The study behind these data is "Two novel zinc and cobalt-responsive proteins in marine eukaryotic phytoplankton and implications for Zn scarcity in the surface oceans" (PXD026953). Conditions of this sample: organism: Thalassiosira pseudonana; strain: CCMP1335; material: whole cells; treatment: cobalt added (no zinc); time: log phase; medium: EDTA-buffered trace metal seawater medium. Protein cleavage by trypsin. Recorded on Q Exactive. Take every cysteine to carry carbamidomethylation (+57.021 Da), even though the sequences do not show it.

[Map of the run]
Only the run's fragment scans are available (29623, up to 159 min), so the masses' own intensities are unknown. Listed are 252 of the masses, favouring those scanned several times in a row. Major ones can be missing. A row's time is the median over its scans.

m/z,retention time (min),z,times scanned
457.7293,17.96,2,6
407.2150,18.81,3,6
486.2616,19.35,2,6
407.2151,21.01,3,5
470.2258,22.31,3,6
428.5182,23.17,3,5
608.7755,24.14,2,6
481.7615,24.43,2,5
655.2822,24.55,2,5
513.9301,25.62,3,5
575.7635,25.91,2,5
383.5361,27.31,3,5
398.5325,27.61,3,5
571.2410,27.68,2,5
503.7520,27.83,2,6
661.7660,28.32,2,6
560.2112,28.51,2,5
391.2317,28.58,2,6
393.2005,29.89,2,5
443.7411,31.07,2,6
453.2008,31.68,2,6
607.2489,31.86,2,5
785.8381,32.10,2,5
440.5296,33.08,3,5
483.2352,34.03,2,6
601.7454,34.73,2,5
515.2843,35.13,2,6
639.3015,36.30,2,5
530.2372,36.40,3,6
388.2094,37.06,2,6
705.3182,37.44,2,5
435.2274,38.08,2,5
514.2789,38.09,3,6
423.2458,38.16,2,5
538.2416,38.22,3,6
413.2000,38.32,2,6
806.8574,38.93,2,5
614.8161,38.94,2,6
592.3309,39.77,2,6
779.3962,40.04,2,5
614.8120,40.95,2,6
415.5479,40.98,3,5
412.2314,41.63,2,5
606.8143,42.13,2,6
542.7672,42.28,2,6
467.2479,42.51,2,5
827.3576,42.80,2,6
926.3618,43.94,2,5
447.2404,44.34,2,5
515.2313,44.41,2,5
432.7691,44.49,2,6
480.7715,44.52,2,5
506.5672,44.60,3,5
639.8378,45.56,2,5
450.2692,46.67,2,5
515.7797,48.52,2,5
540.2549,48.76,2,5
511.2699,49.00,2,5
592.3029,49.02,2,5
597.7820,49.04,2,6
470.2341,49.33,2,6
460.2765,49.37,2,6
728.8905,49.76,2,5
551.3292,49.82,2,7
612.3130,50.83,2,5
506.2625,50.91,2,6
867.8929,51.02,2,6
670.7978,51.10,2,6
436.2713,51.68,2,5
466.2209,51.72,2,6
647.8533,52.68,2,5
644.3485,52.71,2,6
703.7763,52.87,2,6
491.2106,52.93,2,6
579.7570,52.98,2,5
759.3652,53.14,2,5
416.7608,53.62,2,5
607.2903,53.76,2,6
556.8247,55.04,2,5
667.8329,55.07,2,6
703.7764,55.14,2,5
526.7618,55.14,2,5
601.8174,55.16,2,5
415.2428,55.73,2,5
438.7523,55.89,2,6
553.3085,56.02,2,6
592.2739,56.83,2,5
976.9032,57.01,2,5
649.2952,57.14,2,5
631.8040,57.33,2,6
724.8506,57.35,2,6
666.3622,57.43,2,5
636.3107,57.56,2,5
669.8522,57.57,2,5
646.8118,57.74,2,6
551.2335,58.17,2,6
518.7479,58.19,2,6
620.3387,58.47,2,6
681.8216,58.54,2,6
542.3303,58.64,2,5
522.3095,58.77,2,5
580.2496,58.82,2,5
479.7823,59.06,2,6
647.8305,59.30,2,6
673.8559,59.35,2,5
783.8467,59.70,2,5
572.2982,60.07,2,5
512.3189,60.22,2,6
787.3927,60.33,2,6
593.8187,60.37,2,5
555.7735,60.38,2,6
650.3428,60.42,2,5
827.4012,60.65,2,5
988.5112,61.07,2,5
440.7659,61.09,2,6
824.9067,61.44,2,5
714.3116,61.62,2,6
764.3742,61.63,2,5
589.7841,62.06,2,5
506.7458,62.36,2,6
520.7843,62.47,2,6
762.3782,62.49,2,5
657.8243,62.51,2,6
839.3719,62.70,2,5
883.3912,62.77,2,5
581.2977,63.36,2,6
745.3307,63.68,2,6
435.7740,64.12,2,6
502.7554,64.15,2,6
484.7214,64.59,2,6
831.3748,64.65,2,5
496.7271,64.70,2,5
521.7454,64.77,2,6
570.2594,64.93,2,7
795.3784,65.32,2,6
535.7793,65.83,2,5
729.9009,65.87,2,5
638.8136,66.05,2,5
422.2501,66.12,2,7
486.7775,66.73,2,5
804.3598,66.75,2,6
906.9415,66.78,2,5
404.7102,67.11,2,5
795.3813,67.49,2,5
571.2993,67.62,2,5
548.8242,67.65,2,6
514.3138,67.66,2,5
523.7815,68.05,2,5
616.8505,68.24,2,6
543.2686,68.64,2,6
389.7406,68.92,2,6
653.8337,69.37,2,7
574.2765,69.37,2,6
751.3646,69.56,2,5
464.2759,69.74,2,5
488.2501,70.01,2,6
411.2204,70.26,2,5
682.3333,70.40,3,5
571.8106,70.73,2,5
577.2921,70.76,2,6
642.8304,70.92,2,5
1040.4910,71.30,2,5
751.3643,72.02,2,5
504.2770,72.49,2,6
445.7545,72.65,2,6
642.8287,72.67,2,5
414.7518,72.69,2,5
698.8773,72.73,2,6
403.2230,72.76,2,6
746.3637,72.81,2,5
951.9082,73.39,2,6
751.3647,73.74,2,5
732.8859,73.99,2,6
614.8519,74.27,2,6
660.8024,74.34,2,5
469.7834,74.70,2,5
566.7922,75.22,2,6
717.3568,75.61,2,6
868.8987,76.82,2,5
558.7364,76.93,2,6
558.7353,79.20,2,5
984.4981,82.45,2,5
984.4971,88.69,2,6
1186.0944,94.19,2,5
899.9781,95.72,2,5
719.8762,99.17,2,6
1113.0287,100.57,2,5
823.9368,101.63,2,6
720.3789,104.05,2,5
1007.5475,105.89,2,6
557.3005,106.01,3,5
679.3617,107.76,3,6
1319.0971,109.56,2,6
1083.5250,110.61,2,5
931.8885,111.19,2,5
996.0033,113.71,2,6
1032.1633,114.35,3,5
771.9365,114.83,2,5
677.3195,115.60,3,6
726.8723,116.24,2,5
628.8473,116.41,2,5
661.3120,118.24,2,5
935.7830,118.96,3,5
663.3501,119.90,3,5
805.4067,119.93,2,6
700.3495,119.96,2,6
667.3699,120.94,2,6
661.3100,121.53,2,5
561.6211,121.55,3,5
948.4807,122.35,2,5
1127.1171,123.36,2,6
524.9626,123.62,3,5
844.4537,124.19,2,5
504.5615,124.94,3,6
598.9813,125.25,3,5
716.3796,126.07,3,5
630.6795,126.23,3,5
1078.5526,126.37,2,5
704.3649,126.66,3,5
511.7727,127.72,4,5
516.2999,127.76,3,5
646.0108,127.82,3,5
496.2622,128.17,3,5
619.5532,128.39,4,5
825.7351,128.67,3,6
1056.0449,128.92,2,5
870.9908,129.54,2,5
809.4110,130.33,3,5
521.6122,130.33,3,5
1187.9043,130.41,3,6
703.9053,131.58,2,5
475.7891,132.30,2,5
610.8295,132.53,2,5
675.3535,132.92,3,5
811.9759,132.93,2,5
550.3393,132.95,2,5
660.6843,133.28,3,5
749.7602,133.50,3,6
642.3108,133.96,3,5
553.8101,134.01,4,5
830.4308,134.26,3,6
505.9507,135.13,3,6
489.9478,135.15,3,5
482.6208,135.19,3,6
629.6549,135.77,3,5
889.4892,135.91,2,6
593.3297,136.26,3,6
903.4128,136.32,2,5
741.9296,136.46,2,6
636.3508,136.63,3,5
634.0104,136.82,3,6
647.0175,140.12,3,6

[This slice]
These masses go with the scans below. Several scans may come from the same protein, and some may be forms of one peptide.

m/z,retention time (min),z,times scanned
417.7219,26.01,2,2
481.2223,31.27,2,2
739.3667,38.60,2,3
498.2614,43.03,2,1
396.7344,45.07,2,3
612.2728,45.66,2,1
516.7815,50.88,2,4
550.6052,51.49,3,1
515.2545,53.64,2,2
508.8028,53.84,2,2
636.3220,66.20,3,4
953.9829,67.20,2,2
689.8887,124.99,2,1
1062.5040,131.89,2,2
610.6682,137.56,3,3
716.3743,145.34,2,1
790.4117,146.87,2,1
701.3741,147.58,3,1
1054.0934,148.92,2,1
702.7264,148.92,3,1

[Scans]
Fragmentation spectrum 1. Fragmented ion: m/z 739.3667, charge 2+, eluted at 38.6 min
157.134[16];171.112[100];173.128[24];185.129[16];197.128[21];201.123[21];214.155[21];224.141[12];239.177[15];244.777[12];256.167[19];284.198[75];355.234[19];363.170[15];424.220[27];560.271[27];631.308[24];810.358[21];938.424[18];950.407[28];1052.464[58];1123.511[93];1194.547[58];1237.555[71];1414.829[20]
Call: AVLAANQEQEGGYK
Estimated confidence: 0.99
Competing matches: none close
Source protein: FAD-binding PCMH-type domain-containing protein (THAPSDRAFT_bd1810, B8LE89, Thalassiosira pseudonana)
Peak annotations: b(2) = 171.112, y(10) = 1123.511, b(3) = 284.198, y(11) = 1194.547, y(9) = 1052.464, y(4) = 424.220, y(7) = 810.358, internal-LAA = 256.167, b(4) = 355.234, y(8) = 938.424, internal-LA = 185.129, internal-LA-CO = 157.134

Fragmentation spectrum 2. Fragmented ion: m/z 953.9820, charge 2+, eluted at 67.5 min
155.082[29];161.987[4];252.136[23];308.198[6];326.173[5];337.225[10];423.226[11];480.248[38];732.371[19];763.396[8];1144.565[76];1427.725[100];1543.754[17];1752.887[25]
Call: GPPIDPSVPVTDQVGEGSR
Estimated confidence: 0.90
Competing matches: none close
Source protein: Uncharacterized protein (THAPSDRAFT_4819, B8C0D8, Thalassiosira pseudonana)
Peak annotations: y(14) = 1427.725, y(11) = 1144.565, b(5) = 480.248, b(2) = 155.082, y(17) = 1752.887, b(3) = 252.136, y(7) = 732.371, internal-PPID = 423.226, b(8) = 763.396, internal-PPI = 308.198, internal-PID = 326.173

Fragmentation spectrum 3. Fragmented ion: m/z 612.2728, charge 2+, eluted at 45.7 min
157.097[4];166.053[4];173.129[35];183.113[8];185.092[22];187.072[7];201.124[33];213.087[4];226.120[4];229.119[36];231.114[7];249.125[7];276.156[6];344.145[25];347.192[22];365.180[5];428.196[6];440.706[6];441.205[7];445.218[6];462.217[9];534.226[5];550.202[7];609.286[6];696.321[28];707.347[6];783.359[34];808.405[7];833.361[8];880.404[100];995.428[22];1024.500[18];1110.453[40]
Call: IDDPSSFDAEK
Estimated confidence: 0.99
Competing matches: none close
Source protein: NADH dehydrogenase [ubiquinone] flavoprotein 1, mitochondrial (THAPSDRAFT_29850, B8CBG7, Thalassiosira pseudonana)
Peak annotations: y(8) = 880.404, y(10) = 1110.453, b(2) = 229.119, y(7) = 783.359, a(2) = 201.124, y(6) = 696.321, b(3) = 344.145, y(3) = 347.192, internal-PS = 185.092, y(9) = 995.428, y(4) = 462.217, internal-DA = 187.072, b(4) = 441.205, y(8) 2+ = 440.706, y(5) = 609.286, y(2) = 276.156, internal-PS-CO = 157.097, internal-DP = 213.087

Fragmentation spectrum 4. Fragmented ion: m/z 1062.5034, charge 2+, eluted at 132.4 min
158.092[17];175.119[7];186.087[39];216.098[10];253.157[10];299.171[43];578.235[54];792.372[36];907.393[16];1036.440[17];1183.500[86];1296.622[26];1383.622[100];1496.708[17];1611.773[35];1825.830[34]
Call: NAINTNLSIFEDTLGGCER
Estimated confidence: 0.99
Competing matches: none close
Source protein: Uncharacterized protein (THAPSDRAFT_4819, B8C0D8, Thalassiosira pseudonana)
Peak annotations: y(12) = 1383.622, y(10) = 1183.500, y(5) = 578.235, b(3) = 299.171, b(2) = 186.087, y(7) = 792.372, y(16) = 1825.830, y(13) = 1496.708, y(9) = 1036.440, a(2) = 158.092, y(8) = 907.393, internal-NT = 216.098, y(1) = 175.119

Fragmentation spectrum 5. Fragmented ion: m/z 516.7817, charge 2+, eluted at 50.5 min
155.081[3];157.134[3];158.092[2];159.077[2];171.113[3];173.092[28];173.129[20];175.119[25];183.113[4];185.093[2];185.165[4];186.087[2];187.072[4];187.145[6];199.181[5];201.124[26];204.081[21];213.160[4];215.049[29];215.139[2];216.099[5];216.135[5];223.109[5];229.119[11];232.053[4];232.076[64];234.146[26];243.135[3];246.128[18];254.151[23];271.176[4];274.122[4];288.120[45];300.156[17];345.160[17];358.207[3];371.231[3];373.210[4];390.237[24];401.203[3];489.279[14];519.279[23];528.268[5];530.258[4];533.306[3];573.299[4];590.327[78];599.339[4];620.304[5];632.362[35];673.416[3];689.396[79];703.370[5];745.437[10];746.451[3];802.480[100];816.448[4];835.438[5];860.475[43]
Call: TADIIEGVSK
Estimated confidence: 0.99
Competing matches: none close
Source protein: Ftr1_plasma membrane iron permease (THAPSDRAFT_268009, B8BQL6, Thalassiosira pseudonana)
Peak annotations: b(3) = 288.120, y(8) = 860.475, y(6) = 632.362, b(2) = 173.092, y(2) = 234.146, y(4) = 390.237, y(5) = 519.279, internal-ADI = 300.156, y(2)-H2O = 216.135, y(4)-NH3 = 373.210, b(4) = 401.203, b(2)-H2O = 155.081
Probably co-isolated: ACLVTNSLR (2+, m/z 517.27): y(1) = 175.119, b(2) = 232.076, b(3) = 345.160, y(4) = 489.279, y(5) = 590.327, y(6) = 689.396, y(7) = 802.480

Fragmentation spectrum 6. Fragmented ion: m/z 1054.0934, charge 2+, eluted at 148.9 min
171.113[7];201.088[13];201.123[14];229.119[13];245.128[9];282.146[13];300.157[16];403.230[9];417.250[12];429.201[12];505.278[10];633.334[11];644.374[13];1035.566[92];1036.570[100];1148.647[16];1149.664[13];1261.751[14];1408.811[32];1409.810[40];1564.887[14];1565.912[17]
Call: EVAEIGVFLIPFFLQGAGAK isolated at M+1
Estimated confidence: 0.99
Competing matches: none close
Source protein: Ftr1_plasma membrane iron permease (THAPSDRAFT_268009, B8BQL6, Thalassiosira pseudonana)
Peak annotations: y(10) 13C = 1036.570, y(10) = 1035.566, y(13) 13C = 1409.810, y(13) = 1408.811, b(3) = 300.157, y(11) = 1148.647, a(2) = 201.123, y(12) = 1261.751, y(15) = 1564.887, b(3)-H2O = 282.146, internal-AE = 201.088, b(2) = 229.119, y(7) = 644.374, internal-IGVF = 417.250, b(4) = 429.201, y(5) = 403.230, internal-PF = 245.128, internal-VA = 171.113

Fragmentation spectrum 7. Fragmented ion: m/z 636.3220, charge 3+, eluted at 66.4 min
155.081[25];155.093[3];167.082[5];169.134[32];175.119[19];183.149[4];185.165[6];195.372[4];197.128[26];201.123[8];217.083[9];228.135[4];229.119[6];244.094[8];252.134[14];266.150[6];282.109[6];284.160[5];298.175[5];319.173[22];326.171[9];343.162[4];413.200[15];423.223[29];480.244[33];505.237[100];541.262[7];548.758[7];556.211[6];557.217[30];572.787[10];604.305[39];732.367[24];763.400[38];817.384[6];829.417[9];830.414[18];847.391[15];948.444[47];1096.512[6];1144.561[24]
Same neutral mass as scan 2, at another charge. The peaks in common include that scan's b(2), b(3), b(5), b(8), y(7) and y(11).
Call: GPPIDPSVPVTDQVGEGSR
Estimated confidence: 0.99
Competing matches: none close
Source protein: Uncharacterized protein (THAPSDRAFT_4819, B8C0D8, Thalassiosira pseudonana)
Peak annotations: y(5) = 505.237, y(9) = 948.444, y(6) = 604.305, b(8) = 763.400, b(5) = 480.244, internal-VP-CO = 169.134, internal-PPID = 423.223, internal-VP = 197.128, b(2) = 155.081, y(11) = 1144.561, y(7) = 732.367, y(3) = 319.173, y(1) = 175.119, y(8) = 847.391, b(3) = 252.134, y(11) 2+ = 572.787, internal-TD = 217.083, internal-PID = 326.171, internal-DQ = 244.094, internal-VT = 201.123, internal-PVTDQ = 541.262, internal-ID = 229.119, internal-PSV-H2O = 266.150, internal-PVT = 298.175, internal-PSV = 284.160, internal-DQV = 343.162, internal-QV = 228.135

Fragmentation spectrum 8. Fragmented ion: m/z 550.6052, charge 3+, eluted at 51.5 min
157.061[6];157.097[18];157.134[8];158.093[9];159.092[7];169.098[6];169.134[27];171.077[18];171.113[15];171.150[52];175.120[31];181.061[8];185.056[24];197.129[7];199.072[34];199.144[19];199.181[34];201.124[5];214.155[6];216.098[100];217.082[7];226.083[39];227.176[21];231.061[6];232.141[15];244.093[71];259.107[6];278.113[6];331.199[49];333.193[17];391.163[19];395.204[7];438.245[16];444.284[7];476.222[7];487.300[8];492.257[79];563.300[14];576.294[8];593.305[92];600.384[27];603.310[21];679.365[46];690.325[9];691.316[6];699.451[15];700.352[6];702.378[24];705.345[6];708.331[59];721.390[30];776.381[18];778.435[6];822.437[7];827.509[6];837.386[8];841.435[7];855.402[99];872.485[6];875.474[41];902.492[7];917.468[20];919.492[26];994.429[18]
Call: VVDDTSNPTYNLPSK
Estimated confidence: 0.90
Competing matches: none close
Source protein: FAD-binding PCMH-type domain-containing protein (THAPSDRAFT_bd1810, B8LE89, Thalassiosira pseudonana)
Peak annotations: a(2) = 171.150, y(3) = 331.199, y(6) = 721.390, y(8) = 919.492, b(2) = 199.144, y(3)-H2O 2+ = 157.097, y(7) = 822.437, y(4) = 444.284

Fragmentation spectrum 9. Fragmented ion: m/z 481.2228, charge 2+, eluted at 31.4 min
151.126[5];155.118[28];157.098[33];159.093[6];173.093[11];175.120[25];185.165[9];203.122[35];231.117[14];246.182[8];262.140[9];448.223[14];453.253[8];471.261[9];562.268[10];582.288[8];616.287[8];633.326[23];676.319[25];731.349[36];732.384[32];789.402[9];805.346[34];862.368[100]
Call: VGGGENWDK
Estimated confidence: 0.99
Competing matches: none close
Source protein: FAD-binding PCMH-type domain-containing protein (THAPSDRAFT_bd1810, B8LE89, Thalassiosira pseudonana)
Peak annotations: y(8) = 862.368, y(7) = 805.346, b(2) = 157.098, y(3) = 448.223, y(4) = 562.268, y(2) = 262.140, imm W = 159.093

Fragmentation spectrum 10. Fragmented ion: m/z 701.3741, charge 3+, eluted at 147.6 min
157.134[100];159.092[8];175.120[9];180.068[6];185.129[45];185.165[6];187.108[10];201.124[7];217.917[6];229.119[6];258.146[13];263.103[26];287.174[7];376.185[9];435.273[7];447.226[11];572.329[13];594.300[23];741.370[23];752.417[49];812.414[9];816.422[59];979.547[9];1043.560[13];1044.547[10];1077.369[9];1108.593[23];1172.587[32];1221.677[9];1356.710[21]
Call: ALFDLSVAIENLPM[Oxidation]HFLR
Estimated confidence: 0.99
Competing matches: none close
Source protein: Uncharacterized protein (THAPSDRAFT_4819, B8C0D8, Thalassiosira pseudonana)
Peak annotations: a(2) = 157.134, y(6) = 816.422, y(6)-CH4SO = 752.417, b(2) = 185.129, y(9) = 1172.587, internal-FD = 263.103, y(9)-CH4SO = 1108.593, y(11) = 1356.710, internal-SVA = 258.146, y(4) = 572.329, y(8) = 1043.560, b(4) = 447.226, internal-SV = 187.108, y(10)-CH4SO = 1221.677, y(1) = 175.120, y(8)-CH4SO = 979.547, internal-LFD = 376.185, y(3) = 435.273, internal-LS = 201.124, internal-DL = 229.119

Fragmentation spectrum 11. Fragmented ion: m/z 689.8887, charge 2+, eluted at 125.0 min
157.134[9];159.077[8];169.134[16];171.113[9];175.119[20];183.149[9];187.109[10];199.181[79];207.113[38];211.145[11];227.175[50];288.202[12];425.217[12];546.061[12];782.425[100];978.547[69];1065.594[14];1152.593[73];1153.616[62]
Call: LLSSPVPLFYSR
Estimated confidence: 0.99
Competing matches: none close
Source protein: Uncharacterized protein (THAPSDRAFT_4819, B8C0D8, Thalassiosira pseudonana)
Peak annotations: y(6) = 782.425, a(2) = 199.181, y(10) = 1152.593, y(8) = 978.547, b(2) = 227.175, y(1) = 175.119, y(9) = 1065.594, y(3) = 425.217, internal-PL = 211.145, internal-PL-CO = 183.149

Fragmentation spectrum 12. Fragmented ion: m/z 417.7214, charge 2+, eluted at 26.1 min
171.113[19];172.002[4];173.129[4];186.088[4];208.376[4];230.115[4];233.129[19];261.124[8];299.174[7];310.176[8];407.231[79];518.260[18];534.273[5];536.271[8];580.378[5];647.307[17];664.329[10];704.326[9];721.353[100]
Call: LGQEPYK
Estimated confidence: 0.99
Competing matches: none close
Source protein: The actin binding protein cofilin-like protein (THAPSDRAFT_4830, B8C0E9, Thalassiosira pseudonana)
Peak annotations: y(6) = 721.353, y(3) = 407.231, b(2) = 171.113, internal-PY-CO = 233.129, y(4)-H2O = 518.260, y(5)-NH3 = 647.307, y(5) = 664.329, y(6)-NH3 = 704.326, y(2) = 310.176, internal-PY = 261.124, y(4) = 536.271, b(3) = 299.174, internal-GQ = 186.088

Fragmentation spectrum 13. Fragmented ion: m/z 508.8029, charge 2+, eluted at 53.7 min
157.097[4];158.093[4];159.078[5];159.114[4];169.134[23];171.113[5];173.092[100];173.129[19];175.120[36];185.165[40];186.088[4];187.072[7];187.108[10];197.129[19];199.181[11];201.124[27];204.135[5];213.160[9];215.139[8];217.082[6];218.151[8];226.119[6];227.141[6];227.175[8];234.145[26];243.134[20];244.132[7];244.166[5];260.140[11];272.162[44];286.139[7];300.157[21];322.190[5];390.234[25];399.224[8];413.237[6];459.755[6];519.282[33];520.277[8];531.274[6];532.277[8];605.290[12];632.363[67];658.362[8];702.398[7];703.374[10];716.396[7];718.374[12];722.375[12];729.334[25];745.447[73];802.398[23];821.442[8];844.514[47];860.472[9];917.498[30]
Call: TAVIIEGVSK
Estimated confidence: 0.99
Competing matches: none close
Source protein: a variant or close relative of Ftr1_plasma membrane iron permease (THAPSDRAFT_268009, B8BQL6, Thalassiosira pseudonana)
Peak annotations: b(2) = 173.092, y(7) = 745.447, y(6) = 632.363, y(8) = 844.514, b(3) = 272.162, internal-VI-CO = 185.165, y(5) = 519.282, y(2) = 234.145, y(4) = 390.234, internal-IEG = 300.157, internal-IE = 243.134, internal-II-CO = 199.181, y(5) 2+ = 260.140, internal-VS = 187.108, internal-VI = 213.160, internal-IEGV = 399.224, internal-IE-CO = 215.139, internal-II = 227.175, internal-EGV = 286.139, internal-EG = 187.072, internal-GVS = 244.132, internal-IIEG = 413.237, internal-GVS-H2O = 226.119, a(3) = 244.166, internal-EG-CO = 159.078, internal-AV = 171.113, internal-GV = 157.097, internal-VS-CO = 159.114

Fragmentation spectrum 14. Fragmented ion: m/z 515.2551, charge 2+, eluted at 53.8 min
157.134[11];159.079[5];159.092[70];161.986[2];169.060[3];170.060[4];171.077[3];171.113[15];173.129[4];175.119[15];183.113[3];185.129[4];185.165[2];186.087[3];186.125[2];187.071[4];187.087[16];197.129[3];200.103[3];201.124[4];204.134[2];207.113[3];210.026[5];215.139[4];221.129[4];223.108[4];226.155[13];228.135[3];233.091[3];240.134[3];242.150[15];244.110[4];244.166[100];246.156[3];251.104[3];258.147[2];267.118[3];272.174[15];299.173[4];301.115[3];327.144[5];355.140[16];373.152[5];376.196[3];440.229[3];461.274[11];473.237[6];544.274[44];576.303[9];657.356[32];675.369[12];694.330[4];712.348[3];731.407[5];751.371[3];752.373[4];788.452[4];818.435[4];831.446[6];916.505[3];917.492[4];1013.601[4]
Call: EGWLANDPK
Estimated confidence: 0.99
Competing matches: none close
Source protein: Uncharacterized protein (THAPSDRAFT_8461, B8C9J8, Thalassiosira pseudonana)
Peak annotations: y(2) = 244.166, imm W = 159.092, y(5) = 544.274, y(6) = 657.356, b(3)-H2O = 355.140, y(2)-H2O = 226.155, internal-LA-CO = 157.134, y(4) = 473.237, a(2) = 159.079, b(3) = 373.152, internal-LA = 185.129, internal-GW = 244.110, b(2) = 187.071, internal-LAN = 299.173, b(2)-H2O = 169.060, internal-AN = 186.087, internal-AND = 301.115

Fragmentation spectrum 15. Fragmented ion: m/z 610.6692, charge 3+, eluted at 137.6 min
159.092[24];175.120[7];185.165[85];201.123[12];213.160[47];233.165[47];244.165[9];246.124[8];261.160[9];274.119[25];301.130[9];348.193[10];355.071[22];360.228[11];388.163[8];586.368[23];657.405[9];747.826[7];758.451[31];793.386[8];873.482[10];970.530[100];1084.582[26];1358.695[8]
Call: LVFISWNPDTASVRPK
Estimated confidence: 0.99
Competing matches: none close
Source protein: The actin binding protein cofilin-like protein (THAPSDRAFT_4830, B8C0E9, Thalassiosira pseudonana)
Peak annotations: y(9) = 970.530, a(2) = 185.165, b(2) = 213.160, internal-FI-CO = 233.165, y(7) = 758.451, y(10) = 1084.582, internal-SW = 274.119, imm W = 159.092, y(5) = 586.368, internal-IS = 201.123, b(3) = 360.228, internal-FIS = 348.193, y(8) = 873.482, internal-WN = 301.130, y(2) = 244.165, internal-FI = 261.160, y(6) = 657.405, internal-SWN = 388.163, internal-SW-CO = 246.124

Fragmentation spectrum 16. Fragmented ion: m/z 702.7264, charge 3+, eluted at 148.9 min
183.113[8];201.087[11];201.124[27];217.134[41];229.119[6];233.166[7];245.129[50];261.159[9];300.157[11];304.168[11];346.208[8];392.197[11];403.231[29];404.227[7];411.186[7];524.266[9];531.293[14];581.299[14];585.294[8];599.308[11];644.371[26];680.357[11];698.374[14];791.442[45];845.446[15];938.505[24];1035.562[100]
Call: EVAEIGVFLIPFFLQGAGAK
Estimated confidence: 0.99
Competing matches: none close
Source protein: Ftr1_plasma membrane iron permease (THAPSDRAFT_268009, B8BQL6, Thalassiosira pseudonana)
Peak annotations: y(10) = 1035.562, internal-PF = 245.129, y(8) = 791.442, internal-PF-CO = 217.134, y(5) = 403.231, a(2) = 201.124, y(7) = 644.371, y(9) = 938.505, b(8) = 845.446, b(7) = 698.374, b(6)-H2O = 581.299, y(6) = 531.293, internal-AE = 201.087, internal-PFF = 392.197, b(6) = 599.308, b(3) = 300.157, internal-GVF = 304.168, b(7)-H2O = 680.357, internal-FL = 261.159, b(5)-H2O = 524.266, y(4) = 346.208, b(4)-H2O = 411.186, internal-FL-CO = 233.166, b(2) = 229.119

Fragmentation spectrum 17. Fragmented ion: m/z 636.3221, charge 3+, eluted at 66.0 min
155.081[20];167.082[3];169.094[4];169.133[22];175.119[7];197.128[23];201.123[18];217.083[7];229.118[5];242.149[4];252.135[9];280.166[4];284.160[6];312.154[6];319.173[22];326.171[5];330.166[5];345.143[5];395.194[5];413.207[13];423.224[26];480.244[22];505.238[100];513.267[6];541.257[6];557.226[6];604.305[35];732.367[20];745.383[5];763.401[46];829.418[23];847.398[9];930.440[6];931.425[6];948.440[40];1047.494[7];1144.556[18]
The same precursor as scan 7 and at about the same time. Shared peaks include that scan's y(1), y(3), y(5), y(6), y(7), y(8), y(9) and y(11).
Call: GPPIDPSVPVTDQVGEGSR
Estimated confidence: 0.99
Competing matches: none close
Source protein: Uncharacterized protein (THAPSDRAFT_4819, B8C0D8, Thalassiosira pseudonana)
Peak annotations: y(5) = 505.238, b(8) = 763.401, y(9) = 948.440, y(6) = 604.305, internal-PPID = 423.224, internal-VP = 197.128, internal-VP-CO = 169.133, b(5) = 480.244, y(3) = 319.173, y(7) = 732.367, b(2) = 155.081, y(11) = 1144.556, internal-VT = 201.123, b(3) = 252.135, y(8) = 847.398, y(1) = 175.119, internal-TD = 217.083, y(10) = 1047.494, y(9)-H2O = 930.440, y(9)-NH3 = 931.425, internal-PSV = 284.160, b(8)-H2O = 745.383, internal-PID = 326.171, internal-ID = 229.118, internal-TDQ = 345.143

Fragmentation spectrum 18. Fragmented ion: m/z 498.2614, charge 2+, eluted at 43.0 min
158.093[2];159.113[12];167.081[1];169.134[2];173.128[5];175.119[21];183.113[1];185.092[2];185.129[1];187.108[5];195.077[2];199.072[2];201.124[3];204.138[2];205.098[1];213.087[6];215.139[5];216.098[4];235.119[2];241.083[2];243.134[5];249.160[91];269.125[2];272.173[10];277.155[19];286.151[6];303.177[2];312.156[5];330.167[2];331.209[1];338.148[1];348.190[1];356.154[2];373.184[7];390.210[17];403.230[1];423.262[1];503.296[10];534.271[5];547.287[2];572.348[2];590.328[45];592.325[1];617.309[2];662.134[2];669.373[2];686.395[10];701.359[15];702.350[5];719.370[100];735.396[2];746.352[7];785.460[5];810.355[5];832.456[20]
Call: YLESISQR
Estimated confidence: 0.99
Competing matches: none close
Source protein: FAD-binding PCMH-type domain-containing protein (THAPSDRAFT_bd1810, B8LE89, Thalassiosira pseudonana)
Peak annotations: y(6) = 719.370, a(2) = 249.160, y(5) = 590.328, y(1) = 175.119, y(7) = 832.456, b(2) = 277.155, y(3) = 390.210, y(6)-H2O = 701.359, y(4) = 503.296, y(3)-NH3 = 373.184, y(2)-NH3 = 286.151, y(6)-NH3 = 702.350, internal-LE = 243.134, internal-SI-CO = 173.128, internal-LES-H2O = 312.156, internal-LE-CO = 215.139, internal-SQ = 216.098, internal-SI = 201.124, y(1)-NH3 = 158.093, y(2) = 303.177, internal-LES = 330.167, internal-SI-H2O = 183.113

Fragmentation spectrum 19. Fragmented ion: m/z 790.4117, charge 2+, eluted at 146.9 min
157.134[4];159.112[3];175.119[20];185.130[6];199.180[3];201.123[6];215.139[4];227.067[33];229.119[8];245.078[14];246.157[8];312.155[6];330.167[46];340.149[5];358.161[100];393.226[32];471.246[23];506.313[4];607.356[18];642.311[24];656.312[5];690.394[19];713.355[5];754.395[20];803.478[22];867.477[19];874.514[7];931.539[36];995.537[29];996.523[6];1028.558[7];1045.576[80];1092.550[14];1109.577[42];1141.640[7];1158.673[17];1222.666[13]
Call: [Acetyl]-SDLLNGAIM[Oxidation]TIFAR
Estimated confidence: 0.99
Competing matches: none close
Source protein: Ftr1_plasma membrane iron permease (THAPSDRAFT_268009, B8BQL6, Thalassiosira pseudonana) (or a close relative)
Peak annotations: b(3) = 358.161, y(10)-CH4SO = 1045.576, a(3) = 330.167, y(10) = 1109.577, y(9)-CH4SO = 931.539, b(2)-H2O = 227.067, y(3) = 393.226, y(9) = 995.537, b(6) = 642.311, b(4) = 471.246, y(7)-CH4SO = 803.478, y(6) = 754.395, y(1) = 175.119, y(6)-CH4SO = 690.394, y(7) = 867.477, y(5) = 607.356, y(11)-CH4SO = 1158.673, y(10)-NH3 = 1092.550, b(2) = 245.078, y(11) = 1222.666, y(2) = 246.157, internal-DL = 229.119, y(8)-CH4SO = 874.514, internal-AI = 185.130, internal-DL-CO = 201.123, b(7) = 713.355, b(3)-H2O = 340.149, y(4) = 506.313, internal-TI = 215.139, internal-AI-CO = 157.134

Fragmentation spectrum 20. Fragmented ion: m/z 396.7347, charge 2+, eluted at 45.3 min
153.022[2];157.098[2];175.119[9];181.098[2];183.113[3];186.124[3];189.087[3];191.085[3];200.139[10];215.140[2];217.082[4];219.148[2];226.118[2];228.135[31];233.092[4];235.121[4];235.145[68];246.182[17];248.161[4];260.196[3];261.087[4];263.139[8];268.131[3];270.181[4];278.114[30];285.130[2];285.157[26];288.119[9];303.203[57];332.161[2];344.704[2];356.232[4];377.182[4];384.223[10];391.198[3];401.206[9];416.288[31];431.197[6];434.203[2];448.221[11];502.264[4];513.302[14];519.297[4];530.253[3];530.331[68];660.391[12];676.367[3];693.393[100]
Call: VYNIGVK
Estimated confidence: 0.99
Competing matches: none close
Source protein: a variant or close relative of Ftr1_plasma membrane iron permease (THAPSDRAFT_268009, B8BQL6, Thalassiosira pseudonana)
Peak annotations: y(6) = 693.393, a(2) = 235.145, y(5) = 530.331, y(3) = 303.203, internal-NI = 228.135, y(4) = 416.288, internal-YN = 278.114, internal-NIG = 285.157, y(2) = 246.182, y(5)-NH3 = 513.302, internal-YNIG = 448.221, internal-NI-CO = 200.139, internal-NIGV = 384.223, b(2) = 263.139, internal-IGV = 270.181, b(3) = 377.182, y(6)-NH3 = 676.367, internal-YNI = 391.198, internal-GV = 157.098

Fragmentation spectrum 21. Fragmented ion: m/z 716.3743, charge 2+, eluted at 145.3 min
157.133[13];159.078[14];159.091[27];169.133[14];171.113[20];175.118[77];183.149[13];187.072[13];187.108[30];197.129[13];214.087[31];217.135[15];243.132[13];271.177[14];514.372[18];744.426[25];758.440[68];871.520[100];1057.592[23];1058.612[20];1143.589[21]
Call: EGTSWLEDILIR
Estimated confidence: 0.99
Competing matches: none close
Source protein: NADH dehydrogenase [ubiquinone] flavoprotein 1, mitochondrial (THAPSDRAFT_29850, B8CBG7, Thalassiosira pseudonana)
Peak annotations: y(7) = 871.520, y(1) = 175.118, y(6) = 758.440, imm W = 159.091, y(8) = 1057.592, y(4) = 514.372, a(2) = 159.078, y(2)-NH3 = 271.177, b(2) = 187.072, internal-LE = 243.132

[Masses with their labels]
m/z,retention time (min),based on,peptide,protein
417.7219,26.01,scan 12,LGQEPYK,The actin binding protein cofilin-like protein (B8C0E9)
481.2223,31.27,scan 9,VGGGENWDK,FAD-binding PCMH-type domain-containing protein (B8LE89)
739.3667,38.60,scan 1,AVLAANQEQEGGYK,FAD-binding PCMH-type domain-containing protein (B8LE89)
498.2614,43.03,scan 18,YLESISQR,FAD-binding PCMH-type domain-containing protein (B8LE89)
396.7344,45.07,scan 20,VYNIGVK,a variant or close relative of Ftr1_plasma membrane iron permease (B8BQL6)
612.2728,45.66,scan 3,IDDPSSFDAEK,"NADH dehydrogenase [ubiquinone] flavoprotein 1, mitochondrial (B8CBG7)"
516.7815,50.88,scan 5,TADIIEGVSK,Ftr1_plasma membrane iron permease (B8BQL6)
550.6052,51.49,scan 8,VVDDTSNPTYNLPSK,FAD-binding PCMH-type domain-containing protein (B8LE89)
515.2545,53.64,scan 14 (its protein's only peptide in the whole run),EGWLANDPK,Uncharacterized protein (B8C9J8) (rests on one peptide)
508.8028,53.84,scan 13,TAVIIEGVSK,a variant or close relative of Ftr1_plasma membrane iron permease (B8BQL6)
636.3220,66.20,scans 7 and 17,GPPIDPSVPVTDQVGEGSR,Uncharacterized protein (B8C0D8)
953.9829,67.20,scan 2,GPPIDPSVPVTDQVGEGSR,Uncharacterized protein (B8C0D8)
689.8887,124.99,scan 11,LLSSPVPLFYSR,Uncharacterized protein (B8C0D8)
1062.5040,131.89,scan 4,NAINTNLSIFEDTLGGCER,Uncharacterized protein (B8C0D8)
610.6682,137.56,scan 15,LVFISWNPDTASVRPK,The actin binding protein cofilin-like protein (B8C0E9)
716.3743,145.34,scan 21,EGTSWLEDILIR,"NADH dehydrogenase [ubiquinone] flavoprotein 1, mitochondrial (B8CBG7)"
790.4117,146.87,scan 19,[Acetyl]-SDLLNGAIM[Oxidation]TIFAR,Ftr1_plasma membrane iron permease (B8BQL6) (or a close relative)
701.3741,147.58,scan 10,ALFDLSVAIENLPM[Oxidation]HFLR,Uncharacterized protein (B8C0D8)
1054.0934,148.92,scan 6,EVAEIGVFLIPFFLQGAGAK isolated at M+1,Ftr1_plasma membrane iron permease (B8BQL6)
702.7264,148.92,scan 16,EVAEIGVFLIPFFLQGAGAK,Ftr1_plasma membrane iron permease (B8BQL6)

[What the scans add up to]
- Scans 1, 8, 9 and 18: 4 peptides of FAD-binding PCMH-type domain-containing protein (THAPSDRAFT_bd1810, B8LE89, Thalassiosira pseudonana). These scans cover residues 133-147, 236-244, 248-261 and 470-477 of its 737 residues.
- Scans 2, 4, 7, 10, 11 and 17: 4 peptides of Uncharacterized protein (THAPSDRAFT_4819, B8C0D8, Thalassiosira pseudonana). These scans cover residues 2-20, 240-257 and 259-289 of its 390 residues.
- Scans 3 and 21: 2 peptides of NADH dehydrogenase [ubiquinone] flavoprotein 1, mitochondrial (THAPSDRAFT_29850, B8CBG7, Thalassiosira pseudonana). These scans cover residues 396-407 and 459-469 of its 499 residues.
- Scans 5, 6, 13, 16, 19 and 20: 5 peptides of Ftr1_plasma membrane iron permease (THAPSDRAFT_268009, B8BQL6, Thalassiosira pseudonana) or of its close relatives.
- Scans 12 and 15: 2 peptides of The actin binding protein cofilin-like protein (THAPSDRAFT_4830, B8C0E9, Thalassiosira pseudonana). These scans cover residues 20-26 and 84-99 of its 142 residues.